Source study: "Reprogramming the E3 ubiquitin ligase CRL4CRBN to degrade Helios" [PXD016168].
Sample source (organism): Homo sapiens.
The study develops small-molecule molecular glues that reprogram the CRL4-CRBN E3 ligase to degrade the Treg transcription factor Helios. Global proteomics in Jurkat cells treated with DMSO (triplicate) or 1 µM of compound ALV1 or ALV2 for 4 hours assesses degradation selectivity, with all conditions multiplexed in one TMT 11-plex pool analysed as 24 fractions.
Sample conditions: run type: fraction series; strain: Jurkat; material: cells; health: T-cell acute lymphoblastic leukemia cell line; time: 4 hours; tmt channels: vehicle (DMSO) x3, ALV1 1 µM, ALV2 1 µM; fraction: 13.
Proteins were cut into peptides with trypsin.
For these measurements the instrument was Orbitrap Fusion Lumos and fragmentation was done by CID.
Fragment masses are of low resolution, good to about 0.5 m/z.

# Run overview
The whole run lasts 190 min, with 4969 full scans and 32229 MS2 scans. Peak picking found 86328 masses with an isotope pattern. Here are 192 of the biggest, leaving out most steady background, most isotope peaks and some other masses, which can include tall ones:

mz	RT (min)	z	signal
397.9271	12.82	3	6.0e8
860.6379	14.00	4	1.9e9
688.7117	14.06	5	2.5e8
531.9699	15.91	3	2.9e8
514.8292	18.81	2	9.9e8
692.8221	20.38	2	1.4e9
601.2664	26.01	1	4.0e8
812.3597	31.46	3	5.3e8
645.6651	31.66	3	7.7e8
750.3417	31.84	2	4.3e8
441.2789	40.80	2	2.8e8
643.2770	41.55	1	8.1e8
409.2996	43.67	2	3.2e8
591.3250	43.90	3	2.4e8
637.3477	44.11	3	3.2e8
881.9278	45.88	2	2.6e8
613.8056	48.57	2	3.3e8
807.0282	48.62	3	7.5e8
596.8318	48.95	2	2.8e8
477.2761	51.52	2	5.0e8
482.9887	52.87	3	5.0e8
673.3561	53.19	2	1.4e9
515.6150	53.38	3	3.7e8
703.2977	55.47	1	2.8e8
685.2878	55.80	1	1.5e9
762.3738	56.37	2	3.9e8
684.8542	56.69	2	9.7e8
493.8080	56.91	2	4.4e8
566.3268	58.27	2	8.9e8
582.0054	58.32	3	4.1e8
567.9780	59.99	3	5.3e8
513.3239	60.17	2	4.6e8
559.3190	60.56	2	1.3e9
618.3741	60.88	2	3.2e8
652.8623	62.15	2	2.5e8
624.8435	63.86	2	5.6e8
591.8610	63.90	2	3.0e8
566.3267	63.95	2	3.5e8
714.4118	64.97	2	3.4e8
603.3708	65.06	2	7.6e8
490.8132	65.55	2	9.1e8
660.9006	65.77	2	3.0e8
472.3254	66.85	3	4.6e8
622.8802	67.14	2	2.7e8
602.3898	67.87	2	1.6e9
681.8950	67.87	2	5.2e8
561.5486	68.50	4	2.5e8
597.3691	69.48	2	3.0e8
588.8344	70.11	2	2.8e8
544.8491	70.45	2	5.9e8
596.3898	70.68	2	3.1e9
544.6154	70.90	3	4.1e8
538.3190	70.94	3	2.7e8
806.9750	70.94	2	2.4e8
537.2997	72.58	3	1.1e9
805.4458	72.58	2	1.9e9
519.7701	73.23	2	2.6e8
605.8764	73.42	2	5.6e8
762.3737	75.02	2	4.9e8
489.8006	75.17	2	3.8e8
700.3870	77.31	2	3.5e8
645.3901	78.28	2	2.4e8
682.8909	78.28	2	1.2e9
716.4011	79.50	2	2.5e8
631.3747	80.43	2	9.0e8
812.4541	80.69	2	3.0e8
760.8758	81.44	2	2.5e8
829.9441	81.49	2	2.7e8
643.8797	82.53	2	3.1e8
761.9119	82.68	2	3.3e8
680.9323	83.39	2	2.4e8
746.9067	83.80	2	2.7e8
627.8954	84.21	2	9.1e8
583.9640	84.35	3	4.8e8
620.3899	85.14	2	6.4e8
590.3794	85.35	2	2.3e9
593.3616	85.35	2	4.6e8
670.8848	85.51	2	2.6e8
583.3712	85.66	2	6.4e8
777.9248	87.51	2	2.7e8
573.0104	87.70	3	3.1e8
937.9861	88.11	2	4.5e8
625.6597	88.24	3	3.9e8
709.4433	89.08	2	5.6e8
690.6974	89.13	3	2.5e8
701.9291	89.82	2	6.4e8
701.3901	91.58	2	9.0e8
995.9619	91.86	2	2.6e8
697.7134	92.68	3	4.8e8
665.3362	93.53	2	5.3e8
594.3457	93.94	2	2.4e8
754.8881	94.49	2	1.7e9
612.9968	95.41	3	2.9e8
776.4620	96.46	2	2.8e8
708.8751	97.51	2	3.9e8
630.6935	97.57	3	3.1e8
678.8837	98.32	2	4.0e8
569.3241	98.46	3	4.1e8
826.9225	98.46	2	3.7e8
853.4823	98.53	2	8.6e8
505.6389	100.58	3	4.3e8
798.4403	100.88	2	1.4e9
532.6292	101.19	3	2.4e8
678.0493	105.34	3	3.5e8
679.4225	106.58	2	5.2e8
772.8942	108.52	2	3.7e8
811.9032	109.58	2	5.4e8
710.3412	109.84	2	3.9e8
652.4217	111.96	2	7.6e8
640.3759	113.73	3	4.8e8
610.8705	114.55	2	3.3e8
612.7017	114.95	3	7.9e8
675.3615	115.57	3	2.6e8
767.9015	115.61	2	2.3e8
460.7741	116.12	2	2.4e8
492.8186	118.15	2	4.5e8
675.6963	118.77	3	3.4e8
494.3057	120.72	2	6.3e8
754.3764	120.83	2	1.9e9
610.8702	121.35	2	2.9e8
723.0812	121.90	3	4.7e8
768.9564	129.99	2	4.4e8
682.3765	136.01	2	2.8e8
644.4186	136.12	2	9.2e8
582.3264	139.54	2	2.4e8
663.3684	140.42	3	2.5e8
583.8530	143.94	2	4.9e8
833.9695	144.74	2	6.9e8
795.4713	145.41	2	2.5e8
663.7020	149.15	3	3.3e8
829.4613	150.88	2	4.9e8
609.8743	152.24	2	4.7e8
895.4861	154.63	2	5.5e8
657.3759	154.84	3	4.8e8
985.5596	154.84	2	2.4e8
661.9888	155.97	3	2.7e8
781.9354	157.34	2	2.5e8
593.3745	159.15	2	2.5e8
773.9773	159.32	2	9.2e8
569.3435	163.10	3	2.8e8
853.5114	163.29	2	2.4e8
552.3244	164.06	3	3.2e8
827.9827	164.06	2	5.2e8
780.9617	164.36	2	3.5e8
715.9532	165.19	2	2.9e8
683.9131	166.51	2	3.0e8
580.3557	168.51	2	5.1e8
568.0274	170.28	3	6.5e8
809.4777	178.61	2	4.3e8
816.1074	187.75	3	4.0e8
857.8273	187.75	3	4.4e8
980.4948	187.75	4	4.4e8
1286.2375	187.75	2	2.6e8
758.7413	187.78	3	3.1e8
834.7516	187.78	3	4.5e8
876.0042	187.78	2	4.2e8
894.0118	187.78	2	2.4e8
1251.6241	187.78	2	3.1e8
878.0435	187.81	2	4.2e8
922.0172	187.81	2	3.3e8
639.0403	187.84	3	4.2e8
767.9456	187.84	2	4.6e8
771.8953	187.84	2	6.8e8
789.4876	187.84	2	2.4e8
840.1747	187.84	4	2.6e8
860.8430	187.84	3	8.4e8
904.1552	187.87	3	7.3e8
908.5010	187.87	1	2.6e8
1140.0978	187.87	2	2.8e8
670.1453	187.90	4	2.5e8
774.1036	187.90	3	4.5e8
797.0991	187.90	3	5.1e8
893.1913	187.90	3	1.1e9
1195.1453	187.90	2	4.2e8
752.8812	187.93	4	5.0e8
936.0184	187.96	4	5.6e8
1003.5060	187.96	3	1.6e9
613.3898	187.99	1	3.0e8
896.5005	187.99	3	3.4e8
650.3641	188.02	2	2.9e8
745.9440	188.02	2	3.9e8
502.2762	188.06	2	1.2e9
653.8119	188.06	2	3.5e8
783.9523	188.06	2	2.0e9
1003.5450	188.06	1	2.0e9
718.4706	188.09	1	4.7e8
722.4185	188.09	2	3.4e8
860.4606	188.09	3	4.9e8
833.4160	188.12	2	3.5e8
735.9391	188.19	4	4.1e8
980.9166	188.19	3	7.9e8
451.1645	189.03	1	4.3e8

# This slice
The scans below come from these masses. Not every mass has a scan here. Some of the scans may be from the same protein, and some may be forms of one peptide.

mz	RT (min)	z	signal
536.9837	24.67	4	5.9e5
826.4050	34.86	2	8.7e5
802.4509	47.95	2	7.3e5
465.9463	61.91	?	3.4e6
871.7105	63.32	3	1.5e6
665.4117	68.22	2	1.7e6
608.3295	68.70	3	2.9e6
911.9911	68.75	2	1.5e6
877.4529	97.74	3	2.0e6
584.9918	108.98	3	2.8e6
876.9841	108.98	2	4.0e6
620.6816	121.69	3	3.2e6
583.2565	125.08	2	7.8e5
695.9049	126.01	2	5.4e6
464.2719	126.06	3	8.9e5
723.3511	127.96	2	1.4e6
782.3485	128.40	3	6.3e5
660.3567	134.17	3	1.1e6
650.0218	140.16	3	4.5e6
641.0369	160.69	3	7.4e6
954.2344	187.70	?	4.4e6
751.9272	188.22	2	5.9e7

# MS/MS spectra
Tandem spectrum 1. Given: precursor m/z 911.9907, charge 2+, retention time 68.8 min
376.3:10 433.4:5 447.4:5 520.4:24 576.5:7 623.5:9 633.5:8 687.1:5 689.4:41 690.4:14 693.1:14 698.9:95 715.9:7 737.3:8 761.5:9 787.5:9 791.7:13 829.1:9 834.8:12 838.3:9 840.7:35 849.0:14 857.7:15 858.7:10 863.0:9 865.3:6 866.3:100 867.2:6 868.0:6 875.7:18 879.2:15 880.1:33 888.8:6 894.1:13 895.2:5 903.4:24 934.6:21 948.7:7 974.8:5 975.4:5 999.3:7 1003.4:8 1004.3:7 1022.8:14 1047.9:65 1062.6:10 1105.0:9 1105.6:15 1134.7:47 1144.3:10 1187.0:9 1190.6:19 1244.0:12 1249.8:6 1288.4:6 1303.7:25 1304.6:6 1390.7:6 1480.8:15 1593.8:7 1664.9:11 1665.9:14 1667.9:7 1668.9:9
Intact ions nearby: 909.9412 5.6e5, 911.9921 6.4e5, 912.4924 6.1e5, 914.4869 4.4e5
Marked peaks:
| m/z | ion |
|---|---|
| 376.3 | y1 |
| 433.4 | y2 |
| 520.4 | y3 |
| 633.5 | y4 |
| 761.5 | y5 |
| 875.7 | y6 |
| 974.8 | y7 |
| 1134.7 | y8 |
| 1249.8 | y9 |
| 1480.8 | y12 |
| 689.4 | b5 |
| 948.7 | b7 |
| 1062.6 | b8 |
| 1190.6 | b9 |
| 1303.7 | b10 |
| 1390.7 | b11 |
| 903.4 | p-H2O++ |
| 690.4 | b5 M+1 |
| 1304.6 | b10 M+1 |
First choice: [TMT6plex]-LGSSDC[Carbamidomethyl]VNQISGK[TMT6plex] - near certain
Protein: Oxysterol-binding protein-related protein 8 (OSBPL8, Q9BZF1)

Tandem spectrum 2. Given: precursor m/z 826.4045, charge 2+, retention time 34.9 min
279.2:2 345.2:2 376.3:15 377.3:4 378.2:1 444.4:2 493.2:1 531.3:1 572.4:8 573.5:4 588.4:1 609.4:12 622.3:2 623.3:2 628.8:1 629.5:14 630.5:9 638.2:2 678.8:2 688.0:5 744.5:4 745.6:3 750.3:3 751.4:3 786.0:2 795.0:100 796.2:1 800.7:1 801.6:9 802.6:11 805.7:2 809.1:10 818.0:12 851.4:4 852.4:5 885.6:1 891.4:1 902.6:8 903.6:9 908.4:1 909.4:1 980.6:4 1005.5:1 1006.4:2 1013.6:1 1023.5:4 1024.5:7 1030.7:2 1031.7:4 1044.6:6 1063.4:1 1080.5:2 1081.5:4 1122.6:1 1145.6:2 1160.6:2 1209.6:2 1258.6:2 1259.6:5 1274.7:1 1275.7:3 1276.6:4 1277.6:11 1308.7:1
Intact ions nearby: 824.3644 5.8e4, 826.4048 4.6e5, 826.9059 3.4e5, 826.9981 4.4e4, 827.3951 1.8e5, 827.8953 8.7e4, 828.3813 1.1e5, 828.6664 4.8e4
Marked peaks:
| m/z | ion |
|---|---|
| 376.3 | y1 |
| 572.4 | y3 |
| 629.5 | y4 |
| 744.5 | y5 |
| 801.6 | y6 |
| 902.6 | y7 |
| 1030.7 | y8 |
| 622.3 | b5 |
| 750.3 | b6 |
| 851.4 | b7 |
| 908.4 | b8 |
| 1023.5 | b9 |
| 1080.5 | b10 |
| 1276.6 | b12 |
| 1160.6 | b11-NH3 |
| 1259.6 | b12-NH3 |
| 377.3 | y1 M+1 |
| 573.5 | y3 M+1 |
First choice: DYVDEQTGDGPVK[TMT6plex] - near certain
Protein: Syndetin (VPS50, Q96JG6)

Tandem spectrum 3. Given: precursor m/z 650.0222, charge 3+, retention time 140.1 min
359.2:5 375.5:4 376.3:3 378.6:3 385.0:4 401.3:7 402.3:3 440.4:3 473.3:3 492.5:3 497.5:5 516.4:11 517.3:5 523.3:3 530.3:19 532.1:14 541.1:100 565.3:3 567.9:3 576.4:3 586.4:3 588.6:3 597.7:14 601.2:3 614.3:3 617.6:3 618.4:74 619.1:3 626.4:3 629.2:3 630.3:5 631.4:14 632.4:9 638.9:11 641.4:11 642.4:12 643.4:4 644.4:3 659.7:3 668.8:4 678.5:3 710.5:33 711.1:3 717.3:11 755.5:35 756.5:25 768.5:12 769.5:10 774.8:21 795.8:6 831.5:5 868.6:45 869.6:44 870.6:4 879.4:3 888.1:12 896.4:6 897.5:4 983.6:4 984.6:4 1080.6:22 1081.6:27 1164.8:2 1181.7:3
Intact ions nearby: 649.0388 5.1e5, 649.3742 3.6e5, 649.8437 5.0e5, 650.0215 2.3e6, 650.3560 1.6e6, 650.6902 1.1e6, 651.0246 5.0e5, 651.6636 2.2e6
Marked peaks:
| m/z | ion |
|---|---|
| 401.3 | y3 |
| 516.4 | y4 |
| 631.4 | y5 |
| 768.5 | y6 |
| 896.4 | y7 |
| 983.6 | y8 |
| 1080.6 | y9 |
| 541.1 | y9++ |
| 597.7 | y10++ |
| 359.2 | b1 |
| 642.4 | b3 |
| 755.5 | b4 |
| 868.6 | b5 |
| 717.3 | b10++ |
| 774.8 | b11++ |
| 517.3 | y4 M+1 |
| 643.4 | b3 M+1 |
| 897.5 | y7 M+1 |
First choice: [TMT6plex]-EPWLLPSQHN[Deamidated]DIIR - very likely
Protein: Neutral alpha-glucosidase AB (GANAB, Q14697)

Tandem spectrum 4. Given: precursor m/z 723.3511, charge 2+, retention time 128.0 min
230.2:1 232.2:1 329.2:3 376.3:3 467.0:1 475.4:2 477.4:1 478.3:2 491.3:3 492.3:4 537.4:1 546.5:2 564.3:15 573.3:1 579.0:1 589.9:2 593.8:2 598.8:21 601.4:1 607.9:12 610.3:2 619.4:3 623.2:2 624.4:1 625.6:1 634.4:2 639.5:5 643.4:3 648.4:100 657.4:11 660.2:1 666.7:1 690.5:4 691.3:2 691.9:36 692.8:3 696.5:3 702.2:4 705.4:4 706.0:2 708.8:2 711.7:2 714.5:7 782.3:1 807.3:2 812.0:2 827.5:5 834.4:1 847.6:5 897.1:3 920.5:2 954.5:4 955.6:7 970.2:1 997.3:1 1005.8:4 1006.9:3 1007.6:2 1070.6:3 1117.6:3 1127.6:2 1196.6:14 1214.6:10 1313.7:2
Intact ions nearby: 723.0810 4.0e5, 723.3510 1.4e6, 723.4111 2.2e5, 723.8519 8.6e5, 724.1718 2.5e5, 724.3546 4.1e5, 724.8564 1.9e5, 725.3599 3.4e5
Marked peaks:
| m/z | ion |
|---|---|
| 376.3 | y4 |
| 491.3 | y5 |
| 619.4 | y6 |
| 954.5 | y9 |
| 1117.6 | y10 |
| 492.3 | b2 |
| 639.5 | b3 |
| 696.5 | b4 |
| 827.5 | b5 |
| 955.6 | b6 |
| 1070.6 | b7 |
| 1127.6 | b8 |
| 1214.6 | b9 |
| 1313.7 | b10 |
| 1196.6 | b9-H2O |
| 714.5 | p-H2O++ |
First choice: [TMT6plex]-VYFGMQDGSVN - near certain
Protein: Ribose-5-phosphate isomerase (RPIA, P49247)

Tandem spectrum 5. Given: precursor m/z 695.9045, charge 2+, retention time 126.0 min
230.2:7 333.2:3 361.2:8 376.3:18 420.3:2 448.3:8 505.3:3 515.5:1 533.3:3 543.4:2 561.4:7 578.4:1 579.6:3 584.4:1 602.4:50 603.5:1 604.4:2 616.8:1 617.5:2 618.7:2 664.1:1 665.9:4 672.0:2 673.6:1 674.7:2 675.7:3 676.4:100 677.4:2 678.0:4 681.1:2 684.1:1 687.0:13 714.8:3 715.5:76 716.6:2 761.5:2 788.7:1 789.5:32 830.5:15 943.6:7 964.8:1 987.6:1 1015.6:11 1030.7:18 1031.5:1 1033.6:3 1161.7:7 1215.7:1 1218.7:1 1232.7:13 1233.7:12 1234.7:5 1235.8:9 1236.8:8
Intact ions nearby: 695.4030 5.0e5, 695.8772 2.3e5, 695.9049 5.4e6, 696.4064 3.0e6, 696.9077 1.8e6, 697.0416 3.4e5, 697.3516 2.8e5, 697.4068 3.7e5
Marked peaks:
| m/z | ion |
|---|---|
| 376.3 | y1 |
| 505.3 | y2 |
| 602.4 | y3 |
| 715.5 | y4 |
| 830.5 | y5 |
| 943.6 | y6 |
| 1030.7 | y7 |
| 361.2 | b1 |
| 448.3 | b2 |
| 561.4 | b3 |
| 676.4 | b4 |
| 789.5 | b5 |
| 1015.6 | b7 |
| 333.2 | a1 |
| 533.3 | a3 |
| 687.0 | p-H2O++ |
| 603.5 | y3 M+1 |
| 677.4 | b4 M+1 |
| 716.6 | y4 M+1 |
| 1031.5 | y7 M+1 |
First choice: [TMT6plex]-MSLDLPEK[TMT6plex] - near certain
Protein: Tyrosine-protein phosphatase non-receptor type 22 (PTPN22, Q9Y2R2)

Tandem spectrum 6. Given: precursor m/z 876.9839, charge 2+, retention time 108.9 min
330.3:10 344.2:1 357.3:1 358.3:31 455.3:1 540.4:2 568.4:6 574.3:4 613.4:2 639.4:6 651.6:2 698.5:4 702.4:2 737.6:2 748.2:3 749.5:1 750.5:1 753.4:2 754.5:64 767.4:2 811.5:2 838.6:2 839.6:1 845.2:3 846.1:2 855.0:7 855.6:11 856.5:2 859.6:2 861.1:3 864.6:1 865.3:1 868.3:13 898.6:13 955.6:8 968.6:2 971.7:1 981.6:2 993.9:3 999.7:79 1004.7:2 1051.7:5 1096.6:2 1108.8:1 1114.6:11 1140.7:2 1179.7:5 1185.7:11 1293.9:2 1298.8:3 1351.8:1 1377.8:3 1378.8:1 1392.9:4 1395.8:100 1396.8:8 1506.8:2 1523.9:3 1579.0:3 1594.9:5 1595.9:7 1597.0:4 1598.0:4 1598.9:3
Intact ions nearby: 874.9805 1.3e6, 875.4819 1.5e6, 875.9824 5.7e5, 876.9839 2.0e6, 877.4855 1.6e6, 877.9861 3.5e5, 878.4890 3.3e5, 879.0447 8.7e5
Marked peaks:
| m/z | ion |
|---|---|
| 574.3 | y5 |
| 702.4 | y6 |
| 898.6 | y8 |
| 999.7 | y9 |
| 1114.6 | y10 |
| 1185.7 | y11 |
| 1298.8 | y12 |
| 1395.8 | y13 |
| 698.5 | y13++ |
| 358.3 | b1 |
| 455.3 | b2 |
| 568.4 | b3 |
| 639.4 | b4 |
| 754.5 | b5 |
| 855.6 | b6 |
| 1051.7 | b8 |
| 1179.7 | b9 |
| 1392.9 | b12 |
| 1579.0 | b13 |
| 981.6 | y9-H2O |
| 1096.6 | y10-H2O |
| 1377.8 | y13-H2O |
| 838.6 | b6-NH3 |
| 330.3 | a1 |
| 540.4 | a3 |
| 868.3 | p-H2O++ |
| 856.5 | b6 M+1 |
| 1396.8 | y13 M+1 |
First choice: [TMT6plex]-QPLADTPVQGGVWR - near certain
Protein: Diphthine methyltransferase (DPH7, Q9BTV6)

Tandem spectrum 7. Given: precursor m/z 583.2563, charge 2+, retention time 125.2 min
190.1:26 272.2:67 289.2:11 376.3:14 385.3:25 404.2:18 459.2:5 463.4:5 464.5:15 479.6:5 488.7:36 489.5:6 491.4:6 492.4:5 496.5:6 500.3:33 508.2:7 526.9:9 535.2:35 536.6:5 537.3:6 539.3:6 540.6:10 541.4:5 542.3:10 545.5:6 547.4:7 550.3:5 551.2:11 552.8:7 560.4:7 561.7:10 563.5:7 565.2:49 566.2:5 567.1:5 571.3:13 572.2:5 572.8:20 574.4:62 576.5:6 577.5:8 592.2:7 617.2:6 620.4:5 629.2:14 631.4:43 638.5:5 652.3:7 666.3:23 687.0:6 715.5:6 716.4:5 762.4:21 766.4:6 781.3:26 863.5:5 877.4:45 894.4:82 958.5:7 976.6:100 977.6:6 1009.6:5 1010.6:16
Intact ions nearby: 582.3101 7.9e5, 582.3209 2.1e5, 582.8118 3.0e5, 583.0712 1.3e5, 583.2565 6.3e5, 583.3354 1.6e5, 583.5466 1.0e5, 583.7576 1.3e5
Marked peaks:
| m/z | ion |
|---|---|
| 272.2 | y2 |
| 385.3 | y3 |
| 500.3 | y4 |
| 631.4 | y5 |
| 762.4 | y6 |
| 877.4 | y7 |
| 976.6 | y8 |
| 488.7 | y8++ |
| 190.1 | b1 |
| 289.2 | b2 |
| 404.2 | b3 |
| 535.2 | b4 |
| 666.3 | b5 |
| 781.3 | b6 |
| 894.4 | b7 |
| 958.5 | y8-H2O |
| 376.3 | a3 |
| 574.4 | p-H2O++ |
| 977.6 | y8 M+1 |
First choice: [Acetyl]-M[Oxidation]VDMMDLPR - near certain
Protein: Replication protein A 14 kDa subunit (RPA3, P35244)

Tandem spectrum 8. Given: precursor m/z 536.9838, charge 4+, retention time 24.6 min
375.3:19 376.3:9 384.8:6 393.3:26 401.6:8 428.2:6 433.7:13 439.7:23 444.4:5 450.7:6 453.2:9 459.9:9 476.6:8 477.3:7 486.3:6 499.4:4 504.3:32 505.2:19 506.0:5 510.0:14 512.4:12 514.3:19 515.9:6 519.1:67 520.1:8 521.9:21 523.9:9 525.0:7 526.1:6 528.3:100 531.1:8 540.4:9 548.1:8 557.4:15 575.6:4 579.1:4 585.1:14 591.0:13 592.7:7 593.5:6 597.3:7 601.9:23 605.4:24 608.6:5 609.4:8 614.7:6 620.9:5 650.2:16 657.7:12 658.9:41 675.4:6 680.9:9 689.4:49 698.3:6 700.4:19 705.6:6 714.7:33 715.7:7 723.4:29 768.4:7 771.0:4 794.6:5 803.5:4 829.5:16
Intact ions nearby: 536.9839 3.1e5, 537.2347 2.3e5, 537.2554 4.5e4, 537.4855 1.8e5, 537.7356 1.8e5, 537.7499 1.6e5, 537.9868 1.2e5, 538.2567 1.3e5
Marked peaks:
| m/z | ion |
|---|---|
| 375.3 | y3 |
| 504.3 | y4 |
| 605.4 | y5 |
| 768.4 | y6 |
| 453.2 | y7++ |
| 521.9 | y8++ |
| 601.9 | y9++ |
| 658.9 | y10++ |
| 723.4 | y11++ |
| 803.5 | y12++ |
| 393.3 | b1 |
| 540.4 | b2 |
| 700.4 | b3 |
| 829.5 | b4 |
| 620.9 | b7++ |
| 689.4 | b8++ |
| 771.0 | b9++ |
| 486.3 | y4-H2O |
| 512.4 | a2 |
First choice: [TMT6plex]-YFC[Carbamidomethyl]ENC[Carbamidomethyl]HHYTEAER - near certain
Protein: Ubiquitin carboxyl-terminal hydrolase 1 (USP1, O94782)

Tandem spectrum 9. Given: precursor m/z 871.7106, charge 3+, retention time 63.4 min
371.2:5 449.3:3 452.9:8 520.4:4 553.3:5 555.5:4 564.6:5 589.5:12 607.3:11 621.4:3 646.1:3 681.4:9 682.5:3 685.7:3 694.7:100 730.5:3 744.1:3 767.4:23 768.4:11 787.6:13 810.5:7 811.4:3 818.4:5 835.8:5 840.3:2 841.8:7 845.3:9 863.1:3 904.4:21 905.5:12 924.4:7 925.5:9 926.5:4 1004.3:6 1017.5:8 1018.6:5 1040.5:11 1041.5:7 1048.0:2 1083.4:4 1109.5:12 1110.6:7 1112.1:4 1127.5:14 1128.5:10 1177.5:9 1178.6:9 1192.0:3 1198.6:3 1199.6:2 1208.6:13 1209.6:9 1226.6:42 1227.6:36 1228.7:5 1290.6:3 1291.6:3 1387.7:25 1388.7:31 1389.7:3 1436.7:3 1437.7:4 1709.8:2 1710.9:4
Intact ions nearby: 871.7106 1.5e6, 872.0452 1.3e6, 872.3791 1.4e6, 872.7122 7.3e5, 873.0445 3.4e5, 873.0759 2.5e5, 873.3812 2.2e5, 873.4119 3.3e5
Marked peaks:
| m/z | ion |
|---|---|
| 449.3 | y4 |
| 520.4 | y5 |
| 607.3 | y6 |
| 767.4 | y7 |
| 904.4 | y8 |
| 452.9 | y8++ |
| 1017.5 | y9 |
| 1177.5 | y10 |
| 589.5 | y10++ |
| 1290.6 | y11 |
| 646.1 | y11++ |
| 1387.7 | y12 |
| 694.7 | y12++ |
| 744.1 | y13++ |
| 787.6 | y14++ |
| 845.3 | y15++ |
| 553.3 | b2 |
| 681.4 | b3 |
| 810.5 | b4 |
| 925.5 | b5 |
| 1040.5 | b6 |
| 1127.5 | b7 |
| 1226.6 | b8 |
| 1436.7 | b10 |
| 1709.8 | b12 |
| 1109.5 | b7-H2O |
| 1208.6 | b8-H2O |
| 1198.6 | a8 |
| 682.5 | b3 M+1 |
| 768.4 | y7 M+1 |
| 811.4 | b4 M+1 |
| 905.5 | y8 M+1 |
| 926.5 | b5 M+1 |
| 1018.6 | y9 M+1 |
| 1041.5 | b6 M+1 |
| 1128.5 | b7 M+1 |
| 1178.6 | y10 M+1 |
| 1227.6 | b8 M+1 |
| 1291.6 | y11 M+1 |
First choice: [TMT6plex]-C[Carbamidomethyl]YQEDDSVPIC[Carbamidomethyl]IHC[Carbamidomethyl]SAGC[Carbamidomethyl]GR - near certain
Protein: Tyrosine-protein phosphatase non-receptor type 22 (PTPN22, Q9Y2R2)

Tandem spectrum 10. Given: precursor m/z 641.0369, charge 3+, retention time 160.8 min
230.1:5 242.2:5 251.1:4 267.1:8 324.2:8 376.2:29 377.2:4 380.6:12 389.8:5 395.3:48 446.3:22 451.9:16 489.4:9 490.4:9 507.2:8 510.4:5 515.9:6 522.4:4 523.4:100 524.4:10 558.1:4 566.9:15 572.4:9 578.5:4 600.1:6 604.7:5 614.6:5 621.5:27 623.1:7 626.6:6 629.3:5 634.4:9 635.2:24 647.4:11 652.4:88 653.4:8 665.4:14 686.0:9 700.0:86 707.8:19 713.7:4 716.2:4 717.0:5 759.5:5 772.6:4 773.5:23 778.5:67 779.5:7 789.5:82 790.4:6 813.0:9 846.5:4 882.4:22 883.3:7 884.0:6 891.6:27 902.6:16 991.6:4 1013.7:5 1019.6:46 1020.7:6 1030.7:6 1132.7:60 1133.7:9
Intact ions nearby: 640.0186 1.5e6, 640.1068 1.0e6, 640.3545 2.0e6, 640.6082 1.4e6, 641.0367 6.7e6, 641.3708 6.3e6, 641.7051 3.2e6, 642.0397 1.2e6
Marked peaks:
| m/z | ion |
|---|---|
| 523.4 | y2 |
| 652.4 | y3 |
| 789.5 | y4 |
| 395.3 | y4++ |
| 902.6 | y5 |
| 451.9 | y5++ |
| 1030.7 | y6 |
| 515.9 | y6++ |
| 572.4 | y7++ |
| 578.5 | b3 |
| 665.4 | b4 |
| 778.5 | b5 |
| 891.6 | b6 |
| 446.3 | b6++ |
| 1019.6 | b7 |
| 510.4 | b7++ |
| 1132.7 | b8 |
| 566.9 | b8++ |
| 700.0 | b10++ |
| 773.5 | b11++ |
| 634.4 | y3-H2O |
| 1013.7 | y6-NH3 |
| 647.4 | b4-H2O |
| 376.2 | y1 or y7-H2O+++ |
| 524.4 | y2 M+1 |
| 653.4 | y3 M+1 |
| 779.5 | b5 M+1 |
| 790.4 | y4 M+1 |
| 1020.7 | b7 M+1 |
| 1133.7 | b8 M+1 |
First choice: [TMT6plex]-SNFSILQLHEFK[TMT6plex] - near certain
Protein: Syndetin (VPS50, Q96JG6)

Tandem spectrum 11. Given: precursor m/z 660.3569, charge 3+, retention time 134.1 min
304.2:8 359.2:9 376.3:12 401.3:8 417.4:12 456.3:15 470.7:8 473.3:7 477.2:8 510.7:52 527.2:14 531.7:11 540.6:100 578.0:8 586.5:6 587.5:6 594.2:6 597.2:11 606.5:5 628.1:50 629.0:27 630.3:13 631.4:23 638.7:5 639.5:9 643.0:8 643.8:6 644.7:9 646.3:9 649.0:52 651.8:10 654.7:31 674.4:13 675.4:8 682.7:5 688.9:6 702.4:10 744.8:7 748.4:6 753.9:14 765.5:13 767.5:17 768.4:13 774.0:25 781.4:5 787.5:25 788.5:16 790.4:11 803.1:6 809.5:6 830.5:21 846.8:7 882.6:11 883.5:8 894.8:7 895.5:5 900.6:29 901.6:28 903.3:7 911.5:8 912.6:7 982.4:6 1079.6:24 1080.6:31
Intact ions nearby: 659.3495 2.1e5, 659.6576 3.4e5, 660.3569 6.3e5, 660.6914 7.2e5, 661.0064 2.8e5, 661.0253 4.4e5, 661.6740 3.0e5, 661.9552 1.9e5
Compared with scan 3, this peptide measures about 31.00 Da heavier. The peaks in common include scan 3's b1, y3, y9++ and y10++. Moved by the same mass, divided by the ion's charge: scan 3's b11++ to 790.4.
Marked peaks:
| m/z | ion |
|---|---|
| 401.3 | y3 |
| 630.3 | y5 |
| 767.5 | y6 |
| 895.5 | y7 |
| 1079.6 | y9 |
| 540.6 | y9++ |
| 597.2 | y10++ |
| 359.2 | b1 |
| 456.3 | b2 |
| 674.4 | b3 |
| 787.5 | b4 |
| 900.6 | b5 |
| 790.4 | b11++ |
| 846.8 | b12++ |
| 882.6 | b5-H2O |
| 646.3 | a3 |
| 654.7 | p-H2O+++ |
| 788.5 | b4 M+1 |
| 883.5 | b5-H2O M+1 |
First choice: [TMT6plex]-EPW[Dioxidation]LLPSQHNDIIR - very likely
Protein: Neutral alpha-glucosidase AB (GANAB, Q14697)

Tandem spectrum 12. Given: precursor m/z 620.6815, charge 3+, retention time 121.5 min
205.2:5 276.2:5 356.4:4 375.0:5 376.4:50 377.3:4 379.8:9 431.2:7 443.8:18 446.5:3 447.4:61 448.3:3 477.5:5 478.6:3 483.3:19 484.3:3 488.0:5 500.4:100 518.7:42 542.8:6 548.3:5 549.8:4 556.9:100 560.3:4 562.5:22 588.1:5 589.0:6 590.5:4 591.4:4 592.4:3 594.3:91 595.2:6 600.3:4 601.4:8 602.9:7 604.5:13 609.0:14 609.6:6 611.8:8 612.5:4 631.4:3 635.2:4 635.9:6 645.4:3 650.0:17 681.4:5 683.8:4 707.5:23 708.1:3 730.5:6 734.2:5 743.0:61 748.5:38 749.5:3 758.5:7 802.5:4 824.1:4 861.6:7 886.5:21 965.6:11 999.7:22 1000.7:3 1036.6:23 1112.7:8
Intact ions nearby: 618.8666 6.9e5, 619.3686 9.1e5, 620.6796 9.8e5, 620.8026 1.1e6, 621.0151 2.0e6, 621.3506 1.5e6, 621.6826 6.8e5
Marked peaks:
| m/z | ion |
|---|---|
| 376.4 | y1 |
| 447.4 | y2 |
| 562.5 | y3 |
| 748.5 | y5 |
| 861.6 | y6 |
| 488.0 | y7++ |
| 645.4 | b4 |
| 758.5 | b5 |
| 379.8 | b5++ |
| 886.5 | b6 |
| 443.8 | b6++ |
| 999.7 | b7 |
| 500.4 | b7++ |
| 1112.7 | b8 |
| 556.9 | b8++ |
| 650.0 | b10++ |
| 707.5 | b11++ |
| 601.4 | y4-H2O |
| 448.3 | y2 M+1 |
| 749.5 | y5 M+1 |
| 1000.7 | b7 M+1 |
First choice: [TMT6plex]-M[Oxidation]GPNLQLIEGDAK[TMT6plex] - near certain
Protein: Conserved oligomeric Golgi complex subunit 4 (COG4, Q9H9E3)

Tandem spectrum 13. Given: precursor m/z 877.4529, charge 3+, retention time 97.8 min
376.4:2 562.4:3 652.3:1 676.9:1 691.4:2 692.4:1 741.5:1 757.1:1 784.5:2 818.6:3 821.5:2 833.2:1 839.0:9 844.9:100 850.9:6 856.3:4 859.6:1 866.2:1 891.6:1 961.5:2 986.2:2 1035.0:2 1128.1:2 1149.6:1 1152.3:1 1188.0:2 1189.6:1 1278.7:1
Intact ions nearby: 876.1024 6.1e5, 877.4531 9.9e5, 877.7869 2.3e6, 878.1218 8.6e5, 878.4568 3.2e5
Marked peaks:
| m/z | ion |
|---|---|
| 376.4 | y1 |
| 562.4 | y3 |
| 1149.6 | y8 |
| 1278.7 | y9 |
| 818.6 | y10++ |
| 986.2 | b13-H3PO4++ |
| 844.9 | p-H3PO4+++ |
First choice: [TMT6plex]-IEENS[Phospho]LK[TMT6plex]EEESIEGEK[TMT6plex] - very likely
Protein: Chromodomain-helicase-DNA-binding protein 4 (CHD4, Q14839)

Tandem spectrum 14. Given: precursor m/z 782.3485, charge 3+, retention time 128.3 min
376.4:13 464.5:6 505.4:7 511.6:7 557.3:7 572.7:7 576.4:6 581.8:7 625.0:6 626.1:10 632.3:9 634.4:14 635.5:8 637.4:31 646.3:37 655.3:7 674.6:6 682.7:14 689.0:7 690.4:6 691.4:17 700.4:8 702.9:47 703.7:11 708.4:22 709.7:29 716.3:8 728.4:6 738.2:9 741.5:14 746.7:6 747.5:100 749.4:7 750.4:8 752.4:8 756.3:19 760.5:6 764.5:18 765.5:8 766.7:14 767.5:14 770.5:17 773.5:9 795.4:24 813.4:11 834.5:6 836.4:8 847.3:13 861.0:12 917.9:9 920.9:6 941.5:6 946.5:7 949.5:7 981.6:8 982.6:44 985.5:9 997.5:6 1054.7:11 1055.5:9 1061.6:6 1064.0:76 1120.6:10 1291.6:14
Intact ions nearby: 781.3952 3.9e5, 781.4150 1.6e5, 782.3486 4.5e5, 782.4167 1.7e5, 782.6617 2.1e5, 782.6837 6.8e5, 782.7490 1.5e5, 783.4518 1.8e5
Marked peaks:
| m/z | ion |
|---|---|
| 756.3 | y6 |
| 813.4 | y7 |
| 941.5 | y8 |
| 1054.7 | y9 |
| 716.3 | b4 |
| 946.5 | b6 |
| 1061.6 | b7 |
| 1291.6 | b9 |
| 646.3 | b9++ |
| 702.9 | b10++ |
| 861.0 | b13++ |
| 917.9 | b14++ |
| 982.6 | b15++ |
| 1064.0 | b16++ |
| 1120.6 | b17++ |
| 637.4 | b9-H2O++ |
| 795.4 | b12++ or y7-H2O |
| 1055.5 | y9 M+1 |
First choice: [TMT6plex]-NQDETEDTELQGMNEYLS - very likely
Protein: Chromodomain-helicase-DNA-binding protein 4 (CHD4, Q14839)

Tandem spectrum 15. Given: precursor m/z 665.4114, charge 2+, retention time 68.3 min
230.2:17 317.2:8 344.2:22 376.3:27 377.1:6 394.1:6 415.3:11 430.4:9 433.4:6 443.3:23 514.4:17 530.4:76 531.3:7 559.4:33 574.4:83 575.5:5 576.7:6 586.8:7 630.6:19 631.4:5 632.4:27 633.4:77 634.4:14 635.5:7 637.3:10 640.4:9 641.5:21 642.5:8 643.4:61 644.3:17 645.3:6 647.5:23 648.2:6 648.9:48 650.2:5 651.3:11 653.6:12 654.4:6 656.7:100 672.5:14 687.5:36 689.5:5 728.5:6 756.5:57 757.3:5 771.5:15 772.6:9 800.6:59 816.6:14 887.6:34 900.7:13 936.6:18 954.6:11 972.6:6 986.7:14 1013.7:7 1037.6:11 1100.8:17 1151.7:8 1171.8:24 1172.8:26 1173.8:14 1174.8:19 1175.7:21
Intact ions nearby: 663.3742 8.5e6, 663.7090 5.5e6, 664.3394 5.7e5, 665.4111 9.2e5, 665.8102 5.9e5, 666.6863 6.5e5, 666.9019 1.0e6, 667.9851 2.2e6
Marked peaks:
| m/z | ion |
|---|---|
| 376.3 | y1 |
| 574.4 | y3 |
| 687.5 | y4 |
| 816.6 | y5 |
| 887.6 | y6 |
| 986.7 | y7 |
| 344.2 | b1 |
| 443.3 | b2 |
| 514.4 | b3 |
| 643.4 | b4 |
| 756.5 | b5 |
| 954.6 | b7 |
| 936.6 | b7-H2O |
| 415.3 | a2 |
| 728.5 | a5 |
| 656.7 | p-H2O++ |
| 377.1 | y1 M+1 |
| 575.5 | y3 M+1 |
| 644.3 | b4 M+1 |
| 757.3 | b5 M+1 |
First choice: [TMT6plex]-NVAELPTK[TMT6plex] - near certain
Protein: Ubiquitin carboxyl-terminal hydrolase 1 (USP1, O94782)

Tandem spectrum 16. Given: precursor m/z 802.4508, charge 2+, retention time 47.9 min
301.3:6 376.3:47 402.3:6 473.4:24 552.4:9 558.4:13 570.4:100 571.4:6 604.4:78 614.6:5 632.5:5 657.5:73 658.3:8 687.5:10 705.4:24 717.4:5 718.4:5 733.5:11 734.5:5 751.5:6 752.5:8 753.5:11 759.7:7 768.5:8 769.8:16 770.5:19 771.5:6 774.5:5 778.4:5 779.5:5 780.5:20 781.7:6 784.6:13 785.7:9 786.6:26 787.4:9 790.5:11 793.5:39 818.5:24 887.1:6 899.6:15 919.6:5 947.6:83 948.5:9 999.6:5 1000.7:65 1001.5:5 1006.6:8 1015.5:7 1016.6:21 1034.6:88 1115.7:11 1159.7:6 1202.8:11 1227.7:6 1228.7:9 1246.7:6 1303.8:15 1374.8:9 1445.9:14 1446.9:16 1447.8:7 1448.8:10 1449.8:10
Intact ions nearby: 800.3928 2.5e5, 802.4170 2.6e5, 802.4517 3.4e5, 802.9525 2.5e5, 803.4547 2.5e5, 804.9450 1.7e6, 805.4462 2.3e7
Marked peaks:
| m/z | ion |
|---|---|
| 376.3 | y1 |
| 473.4 | y2 |
| 570.4 | y3 |
| 657.5 | y4 |
| 786.6 | y5 |
| 899.6 | y6 |
| 1000.7 | y7 |
| 1115.7 | y8 |
| 558.4 | y8++ |
| 1202.8 | y9 |
| 1303.8 | y10 |
| 301.3 | b1 |
| 402.3 | b2 |
| 604.4 | b4 |
| 705.4 | b5 |
| 818.5 | b6 |
| 947.6 | b7 |
| 1034.6 | b8 |
| 1228.7 | b10 |
| 552.4 | y3-H2O |
| 768.5 | y5-H2O |
| 687.5 | b5-H2O |
| 1016.6 | b8-H2O |
| 919.6 | a7 |
| 1006.6 | a8 |
| 793.5 | p-H2O++ |
| 571.4 | y3 M+1 |
| 658.3 | y4 M+1 |
| 787.4 | y5 M+1 |
| 948.5 | b7 M+1 |
| 1001.5 | y7 M+1 |
First choice: [TMT6plex]-ATSDTLESPPK[TMT6plex] - near certain
Protein: Ubiquitin carboxyl-terminal hydrolase 1 (USP1, O94782)

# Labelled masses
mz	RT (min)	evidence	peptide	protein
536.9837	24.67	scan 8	[TMT6plex]-YFC[Carbamidomethyl]ENC[Carbamidomethyl]HHYTEAER	USP1
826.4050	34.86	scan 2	DYVDEQTGDGPVK[TMT6plex]	VPS50
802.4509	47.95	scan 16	[TMT6plex]-ATSDTLESPPK[TMT6plex]	USP1
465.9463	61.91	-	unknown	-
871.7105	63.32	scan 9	[TMT6plex]-C[Carbamidomethyl]YQEDDSVPIC[Carbamidomethyl]IHC[Carbamidomethyl]SAGC[Carbamidomethyl]GR	PTPN22
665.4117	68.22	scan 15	[TMT6plex]-NVAELPTK[TMT6plex]	USP1
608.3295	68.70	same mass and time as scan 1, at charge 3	[TMT6plex]-LGSSDC[Carbamidomethyl]VNQISGK[TMT6plex]	OSBPL8
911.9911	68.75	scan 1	[TMT6plex]-LGSSDC[Carbamidomethyl]VNQISGK[TMT6plex]	OSBPL8
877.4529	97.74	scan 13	[TMT6plex]-IEENS[Phospho]LK[TMT6plex]EEESIEGEK[TMT6plex]	CHD4
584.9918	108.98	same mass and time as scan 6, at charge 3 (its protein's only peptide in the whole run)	[TMT6plex]-QPLADTPVQGGVWR	DPH7 (rests on one peptide)
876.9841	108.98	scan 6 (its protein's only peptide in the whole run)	[TMT6plex]-QPLADTPVQGGVWR	DPH7 (rests on one peptide)
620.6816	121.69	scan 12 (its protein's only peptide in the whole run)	[TMT6plex]-M[Oxidation]GPNLQLIEGDAK[TMT6plex]	COG4 (rests on one peptide)
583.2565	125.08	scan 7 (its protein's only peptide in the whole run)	[Acetyl]-M[Oxidation]VDMMDLPR	RPA3 (rests on one peptide)
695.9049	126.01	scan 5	[TMT6plex]-MSLDLPEK[TMT6plex]	PTPN22
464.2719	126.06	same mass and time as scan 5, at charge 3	[TMT6plex]-MSLDLPEK[TMT6plex]	PTPN22
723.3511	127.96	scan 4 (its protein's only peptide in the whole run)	[TMT6plex]-VYFGMQDGSVN	RPIA (rests on one peptide)
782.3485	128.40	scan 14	[TMT6plex]-NQDETEDTELQGMNEYLS	CHD4
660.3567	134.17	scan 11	[TMT6plex]-EPW[Dioxidation]LLPSQHNDIIR	GANAB
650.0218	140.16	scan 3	[TMT6plex]-EPWLLPSQHN[Deamidated]DIIR	GANAB
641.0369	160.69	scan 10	[TMT6plex]-SNFSILQLHEFK[TMT6plex]	VPS50
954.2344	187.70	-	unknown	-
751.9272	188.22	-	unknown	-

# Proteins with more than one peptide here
- Scans 2 and 10: 2 peptides of Syndetin (VPS50, Q96JG6). These scans cover residues 476-487 and 570-582 of its 964 residues.
- Scans 5 and 9: 2 peptides of Tyrosine-protein phosphatase non-receptor type 22 (PTPN22, Q9Y2R2). These scans cover residues 214-233 and 549-556 of its 807 residues.
- Scans 8, 15 and 16: 3 peptides of Ubiquitin carboxyl-terminal hydrolase 1 (USP1, O94782). These scans cover residues 225-232, 306-316 and 504-517 of its 785 residues.
- Scans 13 and 14: 2 peptides of Chromodomain-helicase-DNA-binding protein 4 (CHD4, Q14839). These scans cover residues 1261-1278 and 1566-1581 of its 1912 residues.